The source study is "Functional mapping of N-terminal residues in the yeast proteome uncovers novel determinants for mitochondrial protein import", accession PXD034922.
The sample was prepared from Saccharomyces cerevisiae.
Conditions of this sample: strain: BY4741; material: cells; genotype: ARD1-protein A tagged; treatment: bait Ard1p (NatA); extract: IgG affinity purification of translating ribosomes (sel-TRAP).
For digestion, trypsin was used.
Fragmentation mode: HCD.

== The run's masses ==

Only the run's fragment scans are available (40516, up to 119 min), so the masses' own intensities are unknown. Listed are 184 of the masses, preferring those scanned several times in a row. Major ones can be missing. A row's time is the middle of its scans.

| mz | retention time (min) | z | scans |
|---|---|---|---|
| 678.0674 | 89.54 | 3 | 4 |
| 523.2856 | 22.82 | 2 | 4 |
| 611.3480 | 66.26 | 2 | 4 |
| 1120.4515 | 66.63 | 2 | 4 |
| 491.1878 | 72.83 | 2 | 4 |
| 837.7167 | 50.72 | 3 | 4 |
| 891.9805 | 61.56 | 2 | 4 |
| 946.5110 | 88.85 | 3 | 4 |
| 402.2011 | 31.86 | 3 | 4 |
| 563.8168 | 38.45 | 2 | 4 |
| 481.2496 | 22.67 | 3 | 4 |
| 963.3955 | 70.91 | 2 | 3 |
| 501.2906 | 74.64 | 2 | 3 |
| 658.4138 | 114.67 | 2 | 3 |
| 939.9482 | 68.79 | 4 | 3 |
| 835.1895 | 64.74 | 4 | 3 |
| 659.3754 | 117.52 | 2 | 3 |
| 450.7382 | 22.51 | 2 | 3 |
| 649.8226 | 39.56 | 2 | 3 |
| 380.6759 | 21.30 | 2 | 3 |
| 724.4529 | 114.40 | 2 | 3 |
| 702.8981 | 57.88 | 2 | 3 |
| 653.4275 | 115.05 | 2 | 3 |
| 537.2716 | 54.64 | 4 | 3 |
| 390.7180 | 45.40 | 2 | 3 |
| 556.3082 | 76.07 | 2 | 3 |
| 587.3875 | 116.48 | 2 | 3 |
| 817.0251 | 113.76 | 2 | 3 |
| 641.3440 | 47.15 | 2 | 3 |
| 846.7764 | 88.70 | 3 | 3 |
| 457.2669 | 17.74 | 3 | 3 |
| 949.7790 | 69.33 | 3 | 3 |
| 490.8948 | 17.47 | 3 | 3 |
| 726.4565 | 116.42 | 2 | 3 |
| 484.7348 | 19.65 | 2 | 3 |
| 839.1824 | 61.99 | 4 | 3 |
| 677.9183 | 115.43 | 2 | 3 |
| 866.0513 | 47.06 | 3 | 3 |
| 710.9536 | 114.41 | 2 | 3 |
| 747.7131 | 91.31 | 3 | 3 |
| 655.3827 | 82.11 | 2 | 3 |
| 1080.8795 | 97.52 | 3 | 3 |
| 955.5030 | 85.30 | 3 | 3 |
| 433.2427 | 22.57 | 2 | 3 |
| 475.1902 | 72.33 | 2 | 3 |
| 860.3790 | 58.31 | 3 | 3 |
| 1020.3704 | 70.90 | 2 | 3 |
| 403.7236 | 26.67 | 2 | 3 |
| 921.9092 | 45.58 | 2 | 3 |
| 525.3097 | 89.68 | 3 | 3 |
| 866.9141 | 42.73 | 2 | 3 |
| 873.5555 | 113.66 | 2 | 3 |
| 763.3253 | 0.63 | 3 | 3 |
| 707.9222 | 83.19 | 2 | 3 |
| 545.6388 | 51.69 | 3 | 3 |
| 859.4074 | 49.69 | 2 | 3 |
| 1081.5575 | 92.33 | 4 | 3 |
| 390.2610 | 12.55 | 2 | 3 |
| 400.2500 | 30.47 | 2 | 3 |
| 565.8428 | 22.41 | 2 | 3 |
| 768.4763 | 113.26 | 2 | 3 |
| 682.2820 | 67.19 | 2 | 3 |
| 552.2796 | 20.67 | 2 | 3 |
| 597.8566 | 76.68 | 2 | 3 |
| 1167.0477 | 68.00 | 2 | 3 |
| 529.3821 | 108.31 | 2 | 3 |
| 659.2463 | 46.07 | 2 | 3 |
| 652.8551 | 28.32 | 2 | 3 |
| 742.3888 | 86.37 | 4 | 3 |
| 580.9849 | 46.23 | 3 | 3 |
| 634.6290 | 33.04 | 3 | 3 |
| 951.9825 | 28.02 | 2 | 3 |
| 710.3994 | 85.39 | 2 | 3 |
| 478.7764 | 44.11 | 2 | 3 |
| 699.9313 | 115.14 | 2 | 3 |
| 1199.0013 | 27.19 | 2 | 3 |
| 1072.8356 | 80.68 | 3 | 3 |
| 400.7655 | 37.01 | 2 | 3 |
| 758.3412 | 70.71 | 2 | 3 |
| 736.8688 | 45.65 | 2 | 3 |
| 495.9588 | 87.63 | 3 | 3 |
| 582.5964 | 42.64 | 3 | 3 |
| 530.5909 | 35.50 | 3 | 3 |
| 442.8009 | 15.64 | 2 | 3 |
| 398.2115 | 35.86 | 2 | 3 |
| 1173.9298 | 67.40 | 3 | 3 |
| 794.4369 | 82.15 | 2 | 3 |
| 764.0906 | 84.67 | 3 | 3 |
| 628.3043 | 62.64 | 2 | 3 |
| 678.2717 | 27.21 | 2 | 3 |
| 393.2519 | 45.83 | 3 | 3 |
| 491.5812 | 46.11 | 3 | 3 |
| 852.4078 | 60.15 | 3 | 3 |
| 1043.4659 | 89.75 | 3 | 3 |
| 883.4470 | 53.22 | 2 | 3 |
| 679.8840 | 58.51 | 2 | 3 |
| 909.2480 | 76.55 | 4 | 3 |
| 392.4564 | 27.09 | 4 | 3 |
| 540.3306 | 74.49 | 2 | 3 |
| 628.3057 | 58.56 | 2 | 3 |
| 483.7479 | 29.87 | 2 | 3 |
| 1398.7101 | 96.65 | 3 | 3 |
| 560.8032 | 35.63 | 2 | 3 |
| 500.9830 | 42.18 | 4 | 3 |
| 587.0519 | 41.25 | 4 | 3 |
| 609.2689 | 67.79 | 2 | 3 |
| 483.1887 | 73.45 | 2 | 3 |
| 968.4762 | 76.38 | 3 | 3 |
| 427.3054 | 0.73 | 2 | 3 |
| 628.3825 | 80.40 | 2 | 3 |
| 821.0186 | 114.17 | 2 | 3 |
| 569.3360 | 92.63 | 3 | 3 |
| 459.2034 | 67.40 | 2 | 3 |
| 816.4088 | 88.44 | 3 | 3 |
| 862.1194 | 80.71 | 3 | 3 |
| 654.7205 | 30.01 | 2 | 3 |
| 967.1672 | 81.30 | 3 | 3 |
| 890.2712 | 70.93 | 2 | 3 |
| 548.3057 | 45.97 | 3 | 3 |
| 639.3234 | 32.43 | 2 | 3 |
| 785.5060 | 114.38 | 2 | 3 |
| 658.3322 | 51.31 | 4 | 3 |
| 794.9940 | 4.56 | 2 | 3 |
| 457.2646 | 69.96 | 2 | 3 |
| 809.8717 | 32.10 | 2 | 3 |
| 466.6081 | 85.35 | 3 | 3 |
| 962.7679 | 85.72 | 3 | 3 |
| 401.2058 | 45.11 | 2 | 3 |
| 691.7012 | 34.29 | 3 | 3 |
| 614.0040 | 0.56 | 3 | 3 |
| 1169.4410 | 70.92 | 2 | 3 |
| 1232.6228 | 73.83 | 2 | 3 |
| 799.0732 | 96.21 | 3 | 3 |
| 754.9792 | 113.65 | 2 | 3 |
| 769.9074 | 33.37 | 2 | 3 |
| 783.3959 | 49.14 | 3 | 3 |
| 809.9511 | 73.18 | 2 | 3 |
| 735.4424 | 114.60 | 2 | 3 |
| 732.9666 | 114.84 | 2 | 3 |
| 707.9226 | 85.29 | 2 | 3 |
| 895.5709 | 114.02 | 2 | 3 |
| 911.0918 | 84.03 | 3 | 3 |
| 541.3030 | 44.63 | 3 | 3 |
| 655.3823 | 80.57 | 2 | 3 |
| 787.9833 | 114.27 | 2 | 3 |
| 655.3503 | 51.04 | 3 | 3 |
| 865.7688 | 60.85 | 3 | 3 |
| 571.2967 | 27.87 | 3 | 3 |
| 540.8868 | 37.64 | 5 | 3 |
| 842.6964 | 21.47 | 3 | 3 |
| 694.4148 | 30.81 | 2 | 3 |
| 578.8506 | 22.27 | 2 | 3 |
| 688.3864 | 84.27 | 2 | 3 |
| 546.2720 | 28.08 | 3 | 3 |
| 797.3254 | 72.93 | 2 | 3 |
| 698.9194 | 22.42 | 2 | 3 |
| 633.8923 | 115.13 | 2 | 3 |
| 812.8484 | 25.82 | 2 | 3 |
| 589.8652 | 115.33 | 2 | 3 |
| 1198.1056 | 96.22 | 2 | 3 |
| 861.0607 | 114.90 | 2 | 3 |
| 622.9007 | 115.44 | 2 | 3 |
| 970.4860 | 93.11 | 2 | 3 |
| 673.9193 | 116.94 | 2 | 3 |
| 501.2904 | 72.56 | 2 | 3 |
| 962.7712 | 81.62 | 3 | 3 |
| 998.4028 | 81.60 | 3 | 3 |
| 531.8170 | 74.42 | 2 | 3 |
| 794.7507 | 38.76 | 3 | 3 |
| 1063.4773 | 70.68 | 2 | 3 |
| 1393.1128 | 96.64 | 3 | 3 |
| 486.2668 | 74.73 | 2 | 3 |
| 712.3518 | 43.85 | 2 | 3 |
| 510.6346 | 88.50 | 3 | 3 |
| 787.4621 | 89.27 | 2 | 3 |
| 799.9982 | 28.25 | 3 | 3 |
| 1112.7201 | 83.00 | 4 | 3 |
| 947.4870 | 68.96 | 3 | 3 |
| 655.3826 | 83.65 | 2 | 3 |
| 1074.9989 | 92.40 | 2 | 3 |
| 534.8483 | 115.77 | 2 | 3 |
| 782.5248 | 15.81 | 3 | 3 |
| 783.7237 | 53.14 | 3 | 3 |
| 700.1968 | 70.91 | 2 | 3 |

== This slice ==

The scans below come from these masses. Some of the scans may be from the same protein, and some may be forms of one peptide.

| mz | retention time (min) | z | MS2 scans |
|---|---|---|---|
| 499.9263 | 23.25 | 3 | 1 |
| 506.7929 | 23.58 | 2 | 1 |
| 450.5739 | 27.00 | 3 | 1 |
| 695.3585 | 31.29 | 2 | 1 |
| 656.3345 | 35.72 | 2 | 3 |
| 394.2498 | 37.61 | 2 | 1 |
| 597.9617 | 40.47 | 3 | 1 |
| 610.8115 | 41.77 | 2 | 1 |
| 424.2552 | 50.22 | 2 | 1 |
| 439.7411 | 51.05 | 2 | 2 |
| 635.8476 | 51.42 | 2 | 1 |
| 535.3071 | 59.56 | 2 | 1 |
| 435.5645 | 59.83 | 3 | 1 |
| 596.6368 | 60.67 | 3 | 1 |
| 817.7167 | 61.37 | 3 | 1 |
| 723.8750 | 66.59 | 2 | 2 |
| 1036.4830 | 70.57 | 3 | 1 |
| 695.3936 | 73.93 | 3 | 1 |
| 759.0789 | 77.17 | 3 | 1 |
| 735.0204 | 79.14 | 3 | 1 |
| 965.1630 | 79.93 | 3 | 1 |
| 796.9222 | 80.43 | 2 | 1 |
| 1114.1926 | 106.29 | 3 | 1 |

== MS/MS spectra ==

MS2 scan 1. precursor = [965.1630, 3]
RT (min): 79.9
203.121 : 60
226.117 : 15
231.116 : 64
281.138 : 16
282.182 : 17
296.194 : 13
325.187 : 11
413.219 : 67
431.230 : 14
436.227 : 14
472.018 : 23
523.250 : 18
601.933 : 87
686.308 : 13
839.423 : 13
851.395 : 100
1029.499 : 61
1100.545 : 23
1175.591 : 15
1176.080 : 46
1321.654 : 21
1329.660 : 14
Peaks accounted for:
523.250 y4
686.308 y5
1029.499 y8
1100.545 y9
1175.591 y20²⁺
231.116 b2
431.230 b4
413.219 b4-H2O
203.121 a2
226.117 int PQ
282.182 int IAP
325.187 int PQV
Peptide call: VMLSIPQVAENHFVDIAPFVYNDFK [fairly confident]

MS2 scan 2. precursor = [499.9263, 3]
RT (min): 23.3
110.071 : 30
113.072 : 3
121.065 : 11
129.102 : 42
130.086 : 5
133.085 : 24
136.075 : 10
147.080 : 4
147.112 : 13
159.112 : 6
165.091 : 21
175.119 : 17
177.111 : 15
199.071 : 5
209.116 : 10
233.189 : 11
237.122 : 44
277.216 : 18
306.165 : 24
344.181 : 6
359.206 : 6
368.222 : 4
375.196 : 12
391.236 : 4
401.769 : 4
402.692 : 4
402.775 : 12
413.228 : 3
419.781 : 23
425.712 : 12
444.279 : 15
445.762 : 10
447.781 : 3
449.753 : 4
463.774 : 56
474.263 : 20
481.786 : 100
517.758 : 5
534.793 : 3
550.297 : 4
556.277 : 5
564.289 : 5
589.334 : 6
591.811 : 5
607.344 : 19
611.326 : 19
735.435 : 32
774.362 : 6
Peaks accounted for:
175.119 y1
375.196 y3
474.263 y4
611.326 y5
306.165 y5²⁺
413.228 y7²⁺
534.793 y9²⁺
591.811 y10²⁺
774.362 b7
199.071 b2-H2O
110.071 imm(H)
Peptide call: [Acetyl]-SSVNKDTIHVAER [confident]

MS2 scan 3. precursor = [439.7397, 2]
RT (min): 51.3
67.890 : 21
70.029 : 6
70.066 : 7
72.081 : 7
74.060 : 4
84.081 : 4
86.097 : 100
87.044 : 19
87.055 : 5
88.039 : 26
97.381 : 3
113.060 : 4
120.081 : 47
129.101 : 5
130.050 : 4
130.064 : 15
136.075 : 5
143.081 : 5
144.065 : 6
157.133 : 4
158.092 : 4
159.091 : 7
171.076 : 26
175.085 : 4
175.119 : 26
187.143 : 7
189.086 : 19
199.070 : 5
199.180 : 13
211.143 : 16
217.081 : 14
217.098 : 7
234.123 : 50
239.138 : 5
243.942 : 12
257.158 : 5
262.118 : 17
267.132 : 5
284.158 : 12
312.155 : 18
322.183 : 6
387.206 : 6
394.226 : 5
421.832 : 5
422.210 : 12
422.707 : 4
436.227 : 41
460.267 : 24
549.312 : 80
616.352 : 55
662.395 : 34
Peaks accounted for:
175.119 y1
549.312 y4
662.395 y5
217.081 b2
158.092 y1-NH3
199.070 b2-H2O
312.155 b3-H2O
189.086 a2
234.123 int NF-CO
262.118 int NF
86.097 imm(L/I)
87.055 imm(N)
120.081 imm(F)
Peptide call: ESLNFLR [fairly confident]

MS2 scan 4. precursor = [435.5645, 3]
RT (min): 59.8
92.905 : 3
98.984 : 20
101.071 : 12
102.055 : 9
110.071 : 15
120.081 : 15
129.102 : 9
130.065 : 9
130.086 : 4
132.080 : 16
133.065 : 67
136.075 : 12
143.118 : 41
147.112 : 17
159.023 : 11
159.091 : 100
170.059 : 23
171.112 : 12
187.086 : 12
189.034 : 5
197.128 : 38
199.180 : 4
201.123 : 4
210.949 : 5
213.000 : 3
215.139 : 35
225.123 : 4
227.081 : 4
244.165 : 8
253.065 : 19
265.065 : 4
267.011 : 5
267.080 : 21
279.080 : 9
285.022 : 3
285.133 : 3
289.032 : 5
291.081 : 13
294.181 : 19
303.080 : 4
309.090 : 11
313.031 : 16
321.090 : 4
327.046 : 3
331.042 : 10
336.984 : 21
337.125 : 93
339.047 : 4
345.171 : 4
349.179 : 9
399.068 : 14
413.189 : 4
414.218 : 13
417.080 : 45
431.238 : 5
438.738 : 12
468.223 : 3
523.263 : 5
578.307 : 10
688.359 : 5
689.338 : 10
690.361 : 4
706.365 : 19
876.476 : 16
Peaks accounted for:
147.112 y1
294.181 y2
431.238 y3
578.307 y4
706.365 y5
876.476 y7
438.738 y7²⁺
129.102 y1-H2O
130.086 y1-NH3
689.338 y5-NH3
345.171 y5-NH3²⁺
523.263 y8-NH3²⁺
225.123 b2-H2O
468.223 b4-H2O
102.055 a1
215.139 a2
413.189 int QFH
101.071 imm(Q)
110.071 imm(H)
120.081 imm(F)
159.091 imm(W)
Peptide call: ELWGLQFHFK [confident]

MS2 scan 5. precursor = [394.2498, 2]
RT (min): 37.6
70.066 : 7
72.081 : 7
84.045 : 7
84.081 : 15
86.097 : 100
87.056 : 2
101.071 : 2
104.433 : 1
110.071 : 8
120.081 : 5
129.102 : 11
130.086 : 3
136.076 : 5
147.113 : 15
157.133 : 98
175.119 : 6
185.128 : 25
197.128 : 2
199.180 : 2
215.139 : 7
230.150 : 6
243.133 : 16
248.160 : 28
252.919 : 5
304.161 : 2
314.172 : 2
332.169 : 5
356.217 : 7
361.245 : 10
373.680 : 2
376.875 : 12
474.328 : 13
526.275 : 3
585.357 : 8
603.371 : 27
Peaks accounted for:
147.113 y1
248.160 y2
361.245 y3
474.328 y4
603.371 y5
185.128 b2
314.172 b3
129.102 y1-H2O
130.086 y1-NH3
230.150 y2-H2O
585.357 y5-H2O
157.133 a2
197.128 int LT-H2O
215.139 int LT
243.133 int LE
356.217 int LEL
84.045 imm(E-H2O)
84.081 imm(K-NH3)
86.097 imm(L/I)
Peptide call: ALELLTK [confident]

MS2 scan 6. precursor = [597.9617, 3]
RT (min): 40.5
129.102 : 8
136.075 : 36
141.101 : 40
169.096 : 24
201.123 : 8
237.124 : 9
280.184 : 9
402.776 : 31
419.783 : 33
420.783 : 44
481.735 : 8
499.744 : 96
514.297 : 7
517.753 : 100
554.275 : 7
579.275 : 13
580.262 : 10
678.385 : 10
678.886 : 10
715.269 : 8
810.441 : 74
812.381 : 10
Peaks accounted for:
514.297 y4
810.441 y7
812.381 y14²⁺
169.096 b2
141.101 a2
715.269 int PMMSHM
Peptide call: APPMMSHMVPAQEPIR [tentative]

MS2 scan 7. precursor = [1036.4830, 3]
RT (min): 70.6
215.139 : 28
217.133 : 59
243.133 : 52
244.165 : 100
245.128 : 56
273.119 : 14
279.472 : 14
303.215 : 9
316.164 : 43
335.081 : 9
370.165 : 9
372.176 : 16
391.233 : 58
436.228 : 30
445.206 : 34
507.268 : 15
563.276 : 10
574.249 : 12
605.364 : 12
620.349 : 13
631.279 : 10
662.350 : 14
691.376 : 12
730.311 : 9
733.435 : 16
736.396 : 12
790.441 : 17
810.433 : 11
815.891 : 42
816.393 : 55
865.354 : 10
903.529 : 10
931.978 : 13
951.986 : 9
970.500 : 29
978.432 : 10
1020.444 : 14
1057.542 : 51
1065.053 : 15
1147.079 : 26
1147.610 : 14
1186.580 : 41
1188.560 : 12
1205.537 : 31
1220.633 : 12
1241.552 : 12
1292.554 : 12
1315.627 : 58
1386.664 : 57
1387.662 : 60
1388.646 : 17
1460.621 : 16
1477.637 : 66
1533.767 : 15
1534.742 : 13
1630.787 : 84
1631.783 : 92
Peaks accounted for:
244.165 y2
391.233 y3
605.364 y5
736.396 y6
970.500 y8
1057.542 y9
1186.580 y10
1315.627 y11
1386.664 y12
1630.787 y14
815.891 y14²⁺
243.133 b2
372.176 b3
1020.444 b8
1205.537 b10
1292.554 b11
1477.637 b13
1460.621 b13-NH3
730.311 b13-H2O²⁺
215.139 a2
217.133 int PF-CO
245.128 int PF
273.119 int NAS
316.164 int PFA
445.206 int PFAE
574.249 int PFAEE
816.393 y14²⁺ 13C
1387.662 y12 13C
1631.783 y14 13C
Peptide call: IEEFKEEDNASGQPFAEESSFMTLFPK [confident]

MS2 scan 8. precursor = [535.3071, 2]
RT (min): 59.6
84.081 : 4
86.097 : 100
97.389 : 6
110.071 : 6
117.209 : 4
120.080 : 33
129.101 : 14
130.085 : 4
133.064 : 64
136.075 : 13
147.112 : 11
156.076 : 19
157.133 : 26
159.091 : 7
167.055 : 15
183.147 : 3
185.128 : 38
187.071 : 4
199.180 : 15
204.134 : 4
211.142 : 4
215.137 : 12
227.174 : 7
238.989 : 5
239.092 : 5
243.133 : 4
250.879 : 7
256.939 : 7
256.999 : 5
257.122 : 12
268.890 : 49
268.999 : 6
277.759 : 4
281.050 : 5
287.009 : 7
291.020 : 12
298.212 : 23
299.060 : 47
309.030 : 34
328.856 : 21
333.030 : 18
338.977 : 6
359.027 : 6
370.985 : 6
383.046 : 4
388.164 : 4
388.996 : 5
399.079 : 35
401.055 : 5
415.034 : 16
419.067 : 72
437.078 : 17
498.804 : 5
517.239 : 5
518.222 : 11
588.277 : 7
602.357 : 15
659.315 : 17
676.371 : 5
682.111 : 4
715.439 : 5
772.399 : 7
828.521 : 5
Peaks accounted for:
156.076 y1
257.122 y2
388.164 y3
588.277 y5
659.315 y6
772.399 y7
185.128 b2
298.212 b3
157.133 a2
86.097 imm(L/I)
110.071 imm(H)
Peptide call: LALLATVMTH [confident]

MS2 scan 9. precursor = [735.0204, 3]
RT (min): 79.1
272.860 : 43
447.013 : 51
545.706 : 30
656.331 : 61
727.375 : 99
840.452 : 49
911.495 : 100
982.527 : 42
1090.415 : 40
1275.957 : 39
Peaks accounted for:
656.331 y5
727.375 y6
840.452 y7
911.495 y8
982.527 y9
1090.415 b14-H2O
Peptide call: SGSGGGSQSMGASGLAALASQFFK [tentative]

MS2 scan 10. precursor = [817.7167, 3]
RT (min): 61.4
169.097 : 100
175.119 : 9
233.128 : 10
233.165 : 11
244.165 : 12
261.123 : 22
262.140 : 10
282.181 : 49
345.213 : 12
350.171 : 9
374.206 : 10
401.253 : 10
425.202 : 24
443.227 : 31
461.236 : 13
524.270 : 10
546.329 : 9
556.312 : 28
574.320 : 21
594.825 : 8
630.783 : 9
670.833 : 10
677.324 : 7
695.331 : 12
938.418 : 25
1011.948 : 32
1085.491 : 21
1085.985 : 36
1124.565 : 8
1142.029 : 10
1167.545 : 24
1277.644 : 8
Peaks accounted for:
262.140 y2
425.202 y3
524.270 y4
695.331 y6
938.418 y8
1011.948 y17²⁺
1085.491 y18²⁺
1142.029 y19²⁺
169.097 b2
282.181 b3
677.324 y6-H2O
1085.985 y18²⁺ 13C
Peptide call: PALFSFYDDDITKNEGNVYDK [fairly confident]

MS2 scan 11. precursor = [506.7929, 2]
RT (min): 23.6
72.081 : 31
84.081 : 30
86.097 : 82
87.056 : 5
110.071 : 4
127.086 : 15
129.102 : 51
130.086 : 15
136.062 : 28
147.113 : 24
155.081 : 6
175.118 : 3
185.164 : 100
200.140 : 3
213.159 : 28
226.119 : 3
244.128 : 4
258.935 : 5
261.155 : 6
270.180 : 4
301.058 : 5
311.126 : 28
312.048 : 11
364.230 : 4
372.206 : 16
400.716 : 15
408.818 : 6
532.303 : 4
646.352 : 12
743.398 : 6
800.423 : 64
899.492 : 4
Peaks accounted for:
147.113 y1
532.303 y5
646.352 y6
743.398 y7
372.206 y7²⁺
800.423 y8
400.716 y8²⁺
899.492 y9
213.159 b2
270.180 b3
129.102 y1-H2O
130.086 y1-NH3
185.164 a2
127.086 int GP-CO
155.081 int GP
72.081 imm(V)
84.081 imm(K-NH3)
86.097 imm(L/I)
87.056 imm(N)
Peptide call: LVGPNGNTLK [confident]

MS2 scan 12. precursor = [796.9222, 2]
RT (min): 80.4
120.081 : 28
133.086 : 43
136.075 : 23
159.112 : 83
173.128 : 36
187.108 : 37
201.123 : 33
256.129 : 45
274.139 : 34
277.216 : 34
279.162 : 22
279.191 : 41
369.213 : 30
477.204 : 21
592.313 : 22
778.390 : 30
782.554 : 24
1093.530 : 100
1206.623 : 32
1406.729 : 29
Peaks accounted for:
592.313 y5
778.390 y6
1093.530 y9
1206.623 y10
1406.729 y12
187.108 b2
274.139 b3
256.129 b3-H2O
369.213 b4-H2O
159.112 a2
173.128 int SL-CO
201.123 int SL
Peptide call: SVSLLSDIWMNISK [fairly confident]

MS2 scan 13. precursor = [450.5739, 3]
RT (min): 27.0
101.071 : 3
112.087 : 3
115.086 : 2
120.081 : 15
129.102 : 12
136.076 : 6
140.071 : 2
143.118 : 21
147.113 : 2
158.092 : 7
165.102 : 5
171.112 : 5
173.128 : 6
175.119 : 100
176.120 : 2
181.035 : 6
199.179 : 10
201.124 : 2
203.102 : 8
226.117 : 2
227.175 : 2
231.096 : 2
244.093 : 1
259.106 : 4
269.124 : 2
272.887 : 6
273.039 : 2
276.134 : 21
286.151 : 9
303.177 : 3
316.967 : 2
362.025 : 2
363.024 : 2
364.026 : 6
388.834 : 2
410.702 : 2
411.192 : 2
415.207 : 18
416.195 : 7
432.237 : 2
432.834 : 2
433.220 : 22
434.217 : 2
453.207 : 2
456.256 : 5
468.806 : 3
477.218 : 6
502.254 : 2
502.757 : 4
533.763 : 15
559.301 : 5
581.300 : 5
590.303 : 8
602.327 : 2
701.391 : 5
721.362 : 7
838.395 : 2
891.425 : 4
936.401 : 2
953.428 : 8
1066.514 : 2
Peaks accounted for:
175.119 y1
453.207 y3
581.300 y4
838.395 y6
953.428 y7
477.218 y7²⁺
1066.514 y8
533.763 y8²⁺
590.303 y9²⁺
171.112 b2
158.092 y1-NH3
410.702 y6-H2O²⁺
411.192 y6-NH3²⁺
936.401 y7-NH3
143.118 a2
199.179 int IL-CO
227.175 int IL
244.093 int DQ
101.071 imm(Q)
112.087 imm(R-NH3)
136.076 imm(Y)
Peptide call: AVILDQEKYDR [confident]

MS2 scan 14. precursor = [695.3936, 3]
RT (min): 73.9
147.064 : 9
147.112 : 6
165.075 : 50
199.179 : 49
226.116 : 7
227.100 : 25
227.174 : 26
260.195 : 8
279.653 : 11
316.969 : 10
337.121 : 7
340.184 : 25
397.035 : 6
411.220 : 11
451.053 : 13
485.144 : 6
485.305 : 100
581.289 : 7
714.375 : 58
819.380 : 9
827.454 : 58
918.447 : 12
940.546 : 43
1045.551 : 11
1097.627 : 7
Peaks accounted for:
147.112 y1
260.195 y2
485.305 y4
714.375 y6
827.454 y7
940.546 y8
227.174 b2
1045.551 b10
199.179 a2
226.116 int PQ
227.100 int PE
340.184 int LPE
411.220 int PEIA
Peptide call: ILPEIASTYGVLLNDPQLK [fairly confident]

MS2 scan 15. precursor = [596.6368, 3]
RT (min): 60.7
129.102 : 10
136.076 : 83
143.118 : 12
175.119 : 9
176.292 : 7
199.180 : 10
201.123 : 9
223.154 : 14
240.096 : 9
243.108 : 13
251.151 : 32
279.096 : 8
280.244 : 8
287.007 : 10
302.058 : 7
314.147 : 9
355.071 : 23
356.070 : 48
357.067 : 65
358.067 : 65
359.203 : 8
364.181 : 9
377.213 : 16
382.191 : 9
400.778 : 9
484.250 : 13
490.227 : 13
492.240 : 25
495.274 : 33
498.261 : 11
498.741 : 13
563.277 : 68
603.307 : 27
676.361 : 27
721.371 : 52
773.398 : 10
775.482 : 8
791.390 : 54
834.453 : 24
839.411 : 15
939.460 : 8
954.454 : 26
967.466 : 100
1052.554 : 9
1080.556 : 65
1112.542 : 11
Peaks accounted for:
175.119 y1
377.213 y3
492.240 y4
563.277 y5
676.361 y6
791.390 y7
954.454 y8
251.151 b2
382.191 b3
495.274 b4
721.371 b6
834.453 b7
1112.542 b9
359.203 y3-H2O
364.181 b3-H2O
223.154 a2
279.096 int YD
136.076 imm(Y)
Peptide call: HIMLPELYDIADTTR [confident]

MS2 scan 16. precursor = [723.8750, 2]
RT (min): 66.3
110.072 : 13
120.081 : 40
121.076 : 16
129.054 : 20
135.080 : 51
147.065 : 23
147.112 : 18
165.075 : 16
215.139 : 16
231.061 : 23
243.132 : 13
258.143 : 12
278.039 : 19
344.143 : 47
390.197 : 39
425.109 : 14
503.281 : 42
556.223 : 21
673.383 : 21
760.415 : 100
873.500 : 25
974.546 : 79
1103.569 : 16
Peaks accounted for:
147.112 y1
390.197 y3
503.281 y4
673.383 y6
760.415 y7
873.500 y8
974.546 y9
231.061 b2
344.143 b3
258.143 y2-H2O
556.223 b5-H2O
215.139 int TI
243.132 int LE
Peptide call: DDLETISGILNEK [fairly confident]

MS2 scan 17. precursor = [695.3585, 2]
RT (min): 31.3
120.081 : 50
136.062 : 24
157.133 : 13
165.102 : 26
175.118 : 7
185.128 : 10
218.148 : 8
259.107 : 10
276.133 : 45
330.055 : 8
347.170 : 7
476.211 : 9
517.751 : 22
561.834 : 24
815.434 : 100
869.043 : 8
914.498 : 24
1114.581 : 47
Peaks accounted for:
175.118 y1
815.434 y7
914.498 y8
1114.581 y10
276.133 b2
347.170 b3
476.211 b4
259.107 b2-NH3
120.081 imm(F)
Peptide call: FQAEVPQQSTVR [fairly confident]

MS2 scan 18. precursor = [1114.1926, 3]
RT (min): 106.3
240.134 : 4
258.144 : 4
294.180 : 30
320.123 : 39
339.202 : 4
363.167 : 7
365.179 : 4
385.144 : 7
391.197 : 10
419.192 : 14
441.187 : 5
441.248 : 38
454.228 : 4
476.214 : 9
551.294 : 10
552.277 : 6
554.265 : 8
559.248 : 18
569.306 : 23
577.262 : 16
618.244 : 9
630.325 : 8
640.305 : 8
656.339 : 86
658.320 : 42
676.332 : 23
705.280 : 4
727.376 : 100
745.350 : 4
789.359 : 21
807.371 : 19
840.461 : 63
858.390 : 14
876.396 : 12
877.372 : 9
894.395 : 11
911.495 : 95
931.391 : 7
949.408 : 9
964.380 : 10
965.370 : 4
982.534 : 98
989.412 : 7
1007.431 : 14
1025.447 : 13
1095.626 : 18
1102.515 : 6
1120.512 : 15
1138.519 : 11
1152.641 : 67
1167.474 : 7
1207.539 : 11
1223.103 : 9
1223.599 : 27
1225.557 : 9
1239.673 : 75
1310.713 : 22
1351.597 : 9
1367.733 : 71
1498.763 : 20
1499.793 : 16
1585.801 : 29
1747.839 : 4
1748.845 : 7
Peaks accounted for:
294.180 y2
441.248 y3
569.306 y4
656.339 y5
727.376 y6
840.461 y7
911.495 y8
982.534 y9
1095.626 y10
1152.641 y11
1239.673 y12
1310.713 y13
1367.733 y14
1498.763 y15
1585.801 y16
320.123 b3
419.192 b4
476.214 b5
577.262 b6
676.332 b7
807.371 b8
894.395 b9
1025.447 b10
1138.519 b11
1225.557 b12
551.294 y4-H2O
552.277 y4-NH3
559.248 b6-H2O
658.320 b7-H2O
789.359 b8-H2O
876.396 b9-H2O
1007.431 b10-H2O
1120.512 b11-H2O
1207.539 b12-H2O
1351.597 b14-H2O
391.197 a4
240.134 int VGT-H2O
258.144 int VGT
363.167 int SQF
Peptide call: GFDVGTVMSMLSGSGGGSQSMGASGLAALASQFFK [confident]

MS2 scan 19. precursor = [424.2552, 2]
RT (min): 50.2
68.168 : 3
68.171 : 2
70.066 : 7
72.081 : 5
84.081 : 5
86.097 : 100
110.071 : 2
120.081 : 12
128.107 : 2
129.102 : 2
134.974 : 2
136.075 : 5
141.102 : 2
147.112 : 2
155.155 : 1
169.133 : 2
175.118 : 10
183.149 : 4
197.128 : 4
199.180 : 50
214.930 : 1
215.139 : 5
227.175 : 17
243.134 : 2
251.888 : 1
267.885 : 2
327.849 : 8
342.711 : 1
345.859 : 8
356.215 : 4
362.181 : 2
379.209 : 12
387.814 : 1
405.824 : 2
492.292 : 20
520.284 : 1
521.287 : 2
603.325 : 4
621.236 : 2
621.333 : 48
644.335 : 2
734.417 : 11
Peaks accounted for:
175.118 y1
379.209 y3
492.292 y4
621.333 y5
734.417 y6
227.175 b2
356.215 b3
362.181 y3-NH3
603.325 y5-H2O
199.180 a2
215.139 int LE-CO
243.134 int LE
86.097 imm(L/I)
120.081 imm(F)
Peptide call: LLEIGFR [confident]

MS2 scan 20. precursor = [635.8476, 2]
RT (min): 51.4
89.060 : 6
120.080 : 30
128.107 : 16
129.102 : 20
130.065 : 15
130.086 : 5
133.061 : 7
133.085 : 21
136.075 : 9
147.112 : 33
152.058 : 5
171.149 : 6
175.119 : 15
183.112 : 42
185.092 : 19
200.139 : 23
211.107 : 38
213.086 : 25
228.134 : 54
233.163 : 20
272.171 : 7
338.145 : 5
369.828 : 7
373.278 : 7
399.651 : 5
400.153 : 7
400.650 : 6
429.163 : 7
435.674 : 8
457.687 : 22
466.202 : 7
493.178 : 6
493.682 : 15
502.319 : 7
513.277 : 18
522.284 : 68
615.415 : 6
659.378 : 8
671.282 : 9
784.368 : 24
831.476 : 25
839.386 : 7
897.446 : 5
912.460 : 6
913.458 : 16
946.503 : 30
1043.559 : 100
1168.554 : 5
Peaks accounted for:
147.112 y1
373.278 y3
502.319 y4
831.476 y7
946.503 y8
1043.559 y9
522.284 y9²⁺
228.134 b2
129.102 y1-H2O
130.086 y1-NH3
513.277 y9-H2O²⁺
211.107 b2-NH3
200.139 a2
185.092 int PD-CO
213.086 int PD
671.282 int PDTDLE
Peptide call: LNPDTDLELIK [confident]

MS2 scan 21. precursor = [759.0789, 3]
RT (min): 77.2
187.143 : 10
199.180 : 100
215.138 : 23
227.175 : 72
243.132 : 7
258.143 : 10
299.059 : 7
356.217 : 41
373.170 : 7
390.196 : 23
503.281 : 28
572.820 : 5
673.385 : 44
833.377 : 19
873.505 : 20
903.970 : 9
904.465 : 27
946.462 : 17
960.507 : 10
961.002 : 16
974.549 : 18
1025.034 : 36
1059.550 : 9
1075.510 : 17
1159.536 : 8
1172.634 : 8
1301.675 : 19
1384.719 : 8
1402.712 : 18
Compared with scan 16, the neutral mass is about 828.48 Da heavier. The peaks in common include that scan's y3, y4, y8 and y9. Moved by the same mass: that scan's b2 to 1059.550 (b9 here), b3 to 1172.634 (b10 here).
Peaks accounted for:
390.196 y3
503.281 y4
873.505 y8
974.549 y9
903.970 y16²⁺
960.507 y17²⁺
1025.034 y18²⁺
227.175 b2
356.217 b3
673.385 b6
1059.550 b9
1172.634 b10
1301.675 b11
1402.712 b12
258.143 y2-H2O
373.170 y3-NH3
1384.719 b12-H2O
199.180 a2
187.143 int TI-CO
215.138 int TI
243.132 int LE
961.002 y17²⁺ 13C
Peptide call: LLEIGFRDDLETISGILNEK [confident]

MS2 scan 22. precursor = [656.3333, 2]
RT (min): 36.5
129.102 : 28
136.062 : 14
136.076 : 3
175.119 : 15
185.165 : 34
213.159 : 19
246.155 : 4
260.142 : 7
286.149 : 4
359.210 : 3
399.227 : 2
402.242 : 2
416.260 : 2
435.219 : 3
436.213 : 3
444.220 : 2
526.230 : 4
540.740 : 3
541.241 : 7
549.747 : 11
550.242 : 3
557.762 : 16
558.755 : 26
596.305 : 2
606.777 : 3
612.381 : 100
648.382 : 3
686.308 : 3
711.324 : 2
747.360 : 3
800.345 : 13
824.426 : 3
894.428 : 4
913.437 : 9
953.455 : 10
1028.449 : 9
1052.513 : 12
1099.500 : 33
Peaks accounted for:
175.119 y1
436.213 y4
686.308 y6
800.345 y7
913.437 y8
1028.449 y9
1099.500 y10
213.159 b2
399.227 b4
541.241 y10-H2O²⁺
185.165 a2
136.076 imm(Y)
Peptide call: LVADLNSYSSSR [confident]

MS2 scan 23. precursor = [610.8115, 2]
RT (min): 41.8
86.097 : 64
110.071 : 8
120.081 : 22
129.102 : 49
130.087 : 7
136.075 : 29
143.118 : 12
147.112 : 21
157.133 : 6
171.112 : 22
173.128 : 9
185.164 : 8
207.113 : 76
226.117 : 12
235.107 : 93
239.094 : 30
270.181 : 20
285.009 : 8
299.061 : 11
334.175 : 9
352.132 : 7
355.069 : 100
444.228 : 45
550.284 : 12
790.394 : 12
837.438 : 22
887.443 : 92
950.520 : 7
Peaks accounted for:
147.112 y1
790.394 y7
887.443 y8
444.228 y8²⁺
235.107 b2
334.175 b3
129.102 y1-H2O
130.087 y1-NH3
207.113 a2
226.117 int PQ
86.097 imm(L/I)
120.081 imm(F)
Peptide call: SFVPQDLESAK [fairly confident]

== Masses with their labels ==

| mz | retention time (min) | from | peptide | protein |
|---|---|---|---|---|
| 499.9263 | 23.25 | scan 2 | [Acetyl]-SSVNKDTIHVAER | PHO84 |
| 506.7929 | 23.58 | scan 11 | LVGPNGNTLK | KRR1 |
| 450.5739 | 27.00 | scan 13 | AVILDQEKYDR | RPS25A (or a close relative) |
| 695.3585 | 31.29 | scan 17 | FQAEVPQQSTVR | MSB1 |
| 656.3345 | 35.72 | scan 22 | LVADLNSYSSSR | UTP20 |
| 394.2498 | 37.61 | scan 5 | ALELLTK | KRR1 |
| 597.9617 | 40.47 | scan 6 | APPMMSHMVPAQEPIR (uncertain) | MSB1, if the peptide is right |
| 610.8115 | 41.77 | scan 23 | SFVPQDLESAK | MSB1 |
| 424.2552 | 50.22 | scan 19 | LLEIGFR | MSS116 |
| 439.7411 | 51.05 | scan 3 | ESLNFLR | UTP20 |
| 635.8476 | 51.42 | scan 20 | LNPDTDLELIK | RTS1 |
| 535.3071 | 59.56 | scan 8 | LALLATVMTH | RNQ1 |
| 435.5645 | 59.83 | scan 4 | ELWGLQFHFK | PHO86 |
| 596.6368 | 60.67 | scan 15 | HIMLPELYDIADTTR | UTP20 |
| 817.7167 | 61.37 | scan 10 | PALFSFYDDDITKNEGNVYDK | NSG1 |
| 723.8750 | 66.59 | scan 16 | DDLETISGILNEK | MSS116 |
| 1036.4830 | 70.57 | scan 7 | IEEFKEEDNASGQPFAEESSFMTLFPK | KRR1 |
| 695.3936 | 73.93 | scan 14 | ILPEIASTYGVLLNDPQLK | MSS116 |
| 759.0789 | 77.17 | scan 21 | LLEIGFRDDLETISGILNEK | MSS116 |
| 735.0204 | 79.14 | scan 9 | SGSGGGSQSMGASGLAALASQFFK (uncertain) | RNQ1, if the peptide is right |
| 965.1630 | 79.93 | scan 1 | VMLSIPQVAENHFVDIAPFVYNDFK | UTP20 |
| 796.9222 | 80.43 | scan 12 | SVSLLSDIWMNISK | UTP20 |
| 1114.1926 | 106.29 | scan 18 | GFDVGTVMSMLSGSGGGSQSMGASGLAALASQFFK | RNQ1 |

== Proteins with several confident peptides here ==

- Scans 1, 3, 12, 15 and 22: 5 peptides of U3 small nucleolar RNA-associated protein 20 (UTP20, P35194). These scans cover residues 271-284, 550-556, 781-805, 1304-1315 and 2010-2024 of its 2493 residues.
- Scans 5, 7 and 11: 3 peptides of KRR1 small subunit processome component (KRR1, P25586). These scans cover residues 21-47 and 145-161 of its 316 residues.
- Scans 8 and 18: 2 peptides of [PIN+] prion protein RNQ1 (RNQ1, P25367). These scans cover residues 94-103 and 113-147 of its 405 residues. Scan 9 may belong here too.
- Scans 14, 16, 19 and 21: 4 peptides of ATP-dependent RNA helicase MSS116, mitochondrial (MSS116, P15424). These scans cover residues 272-291 and 551-569 of its 664 residues.
- Scans 17 and 23: 2 peptides of Morphogenesis-related protein MSB1 (MSB1, P21339). These scans cover residues 282-292 and 524-535 of its 1137 residues. Scan 6 may belong here too.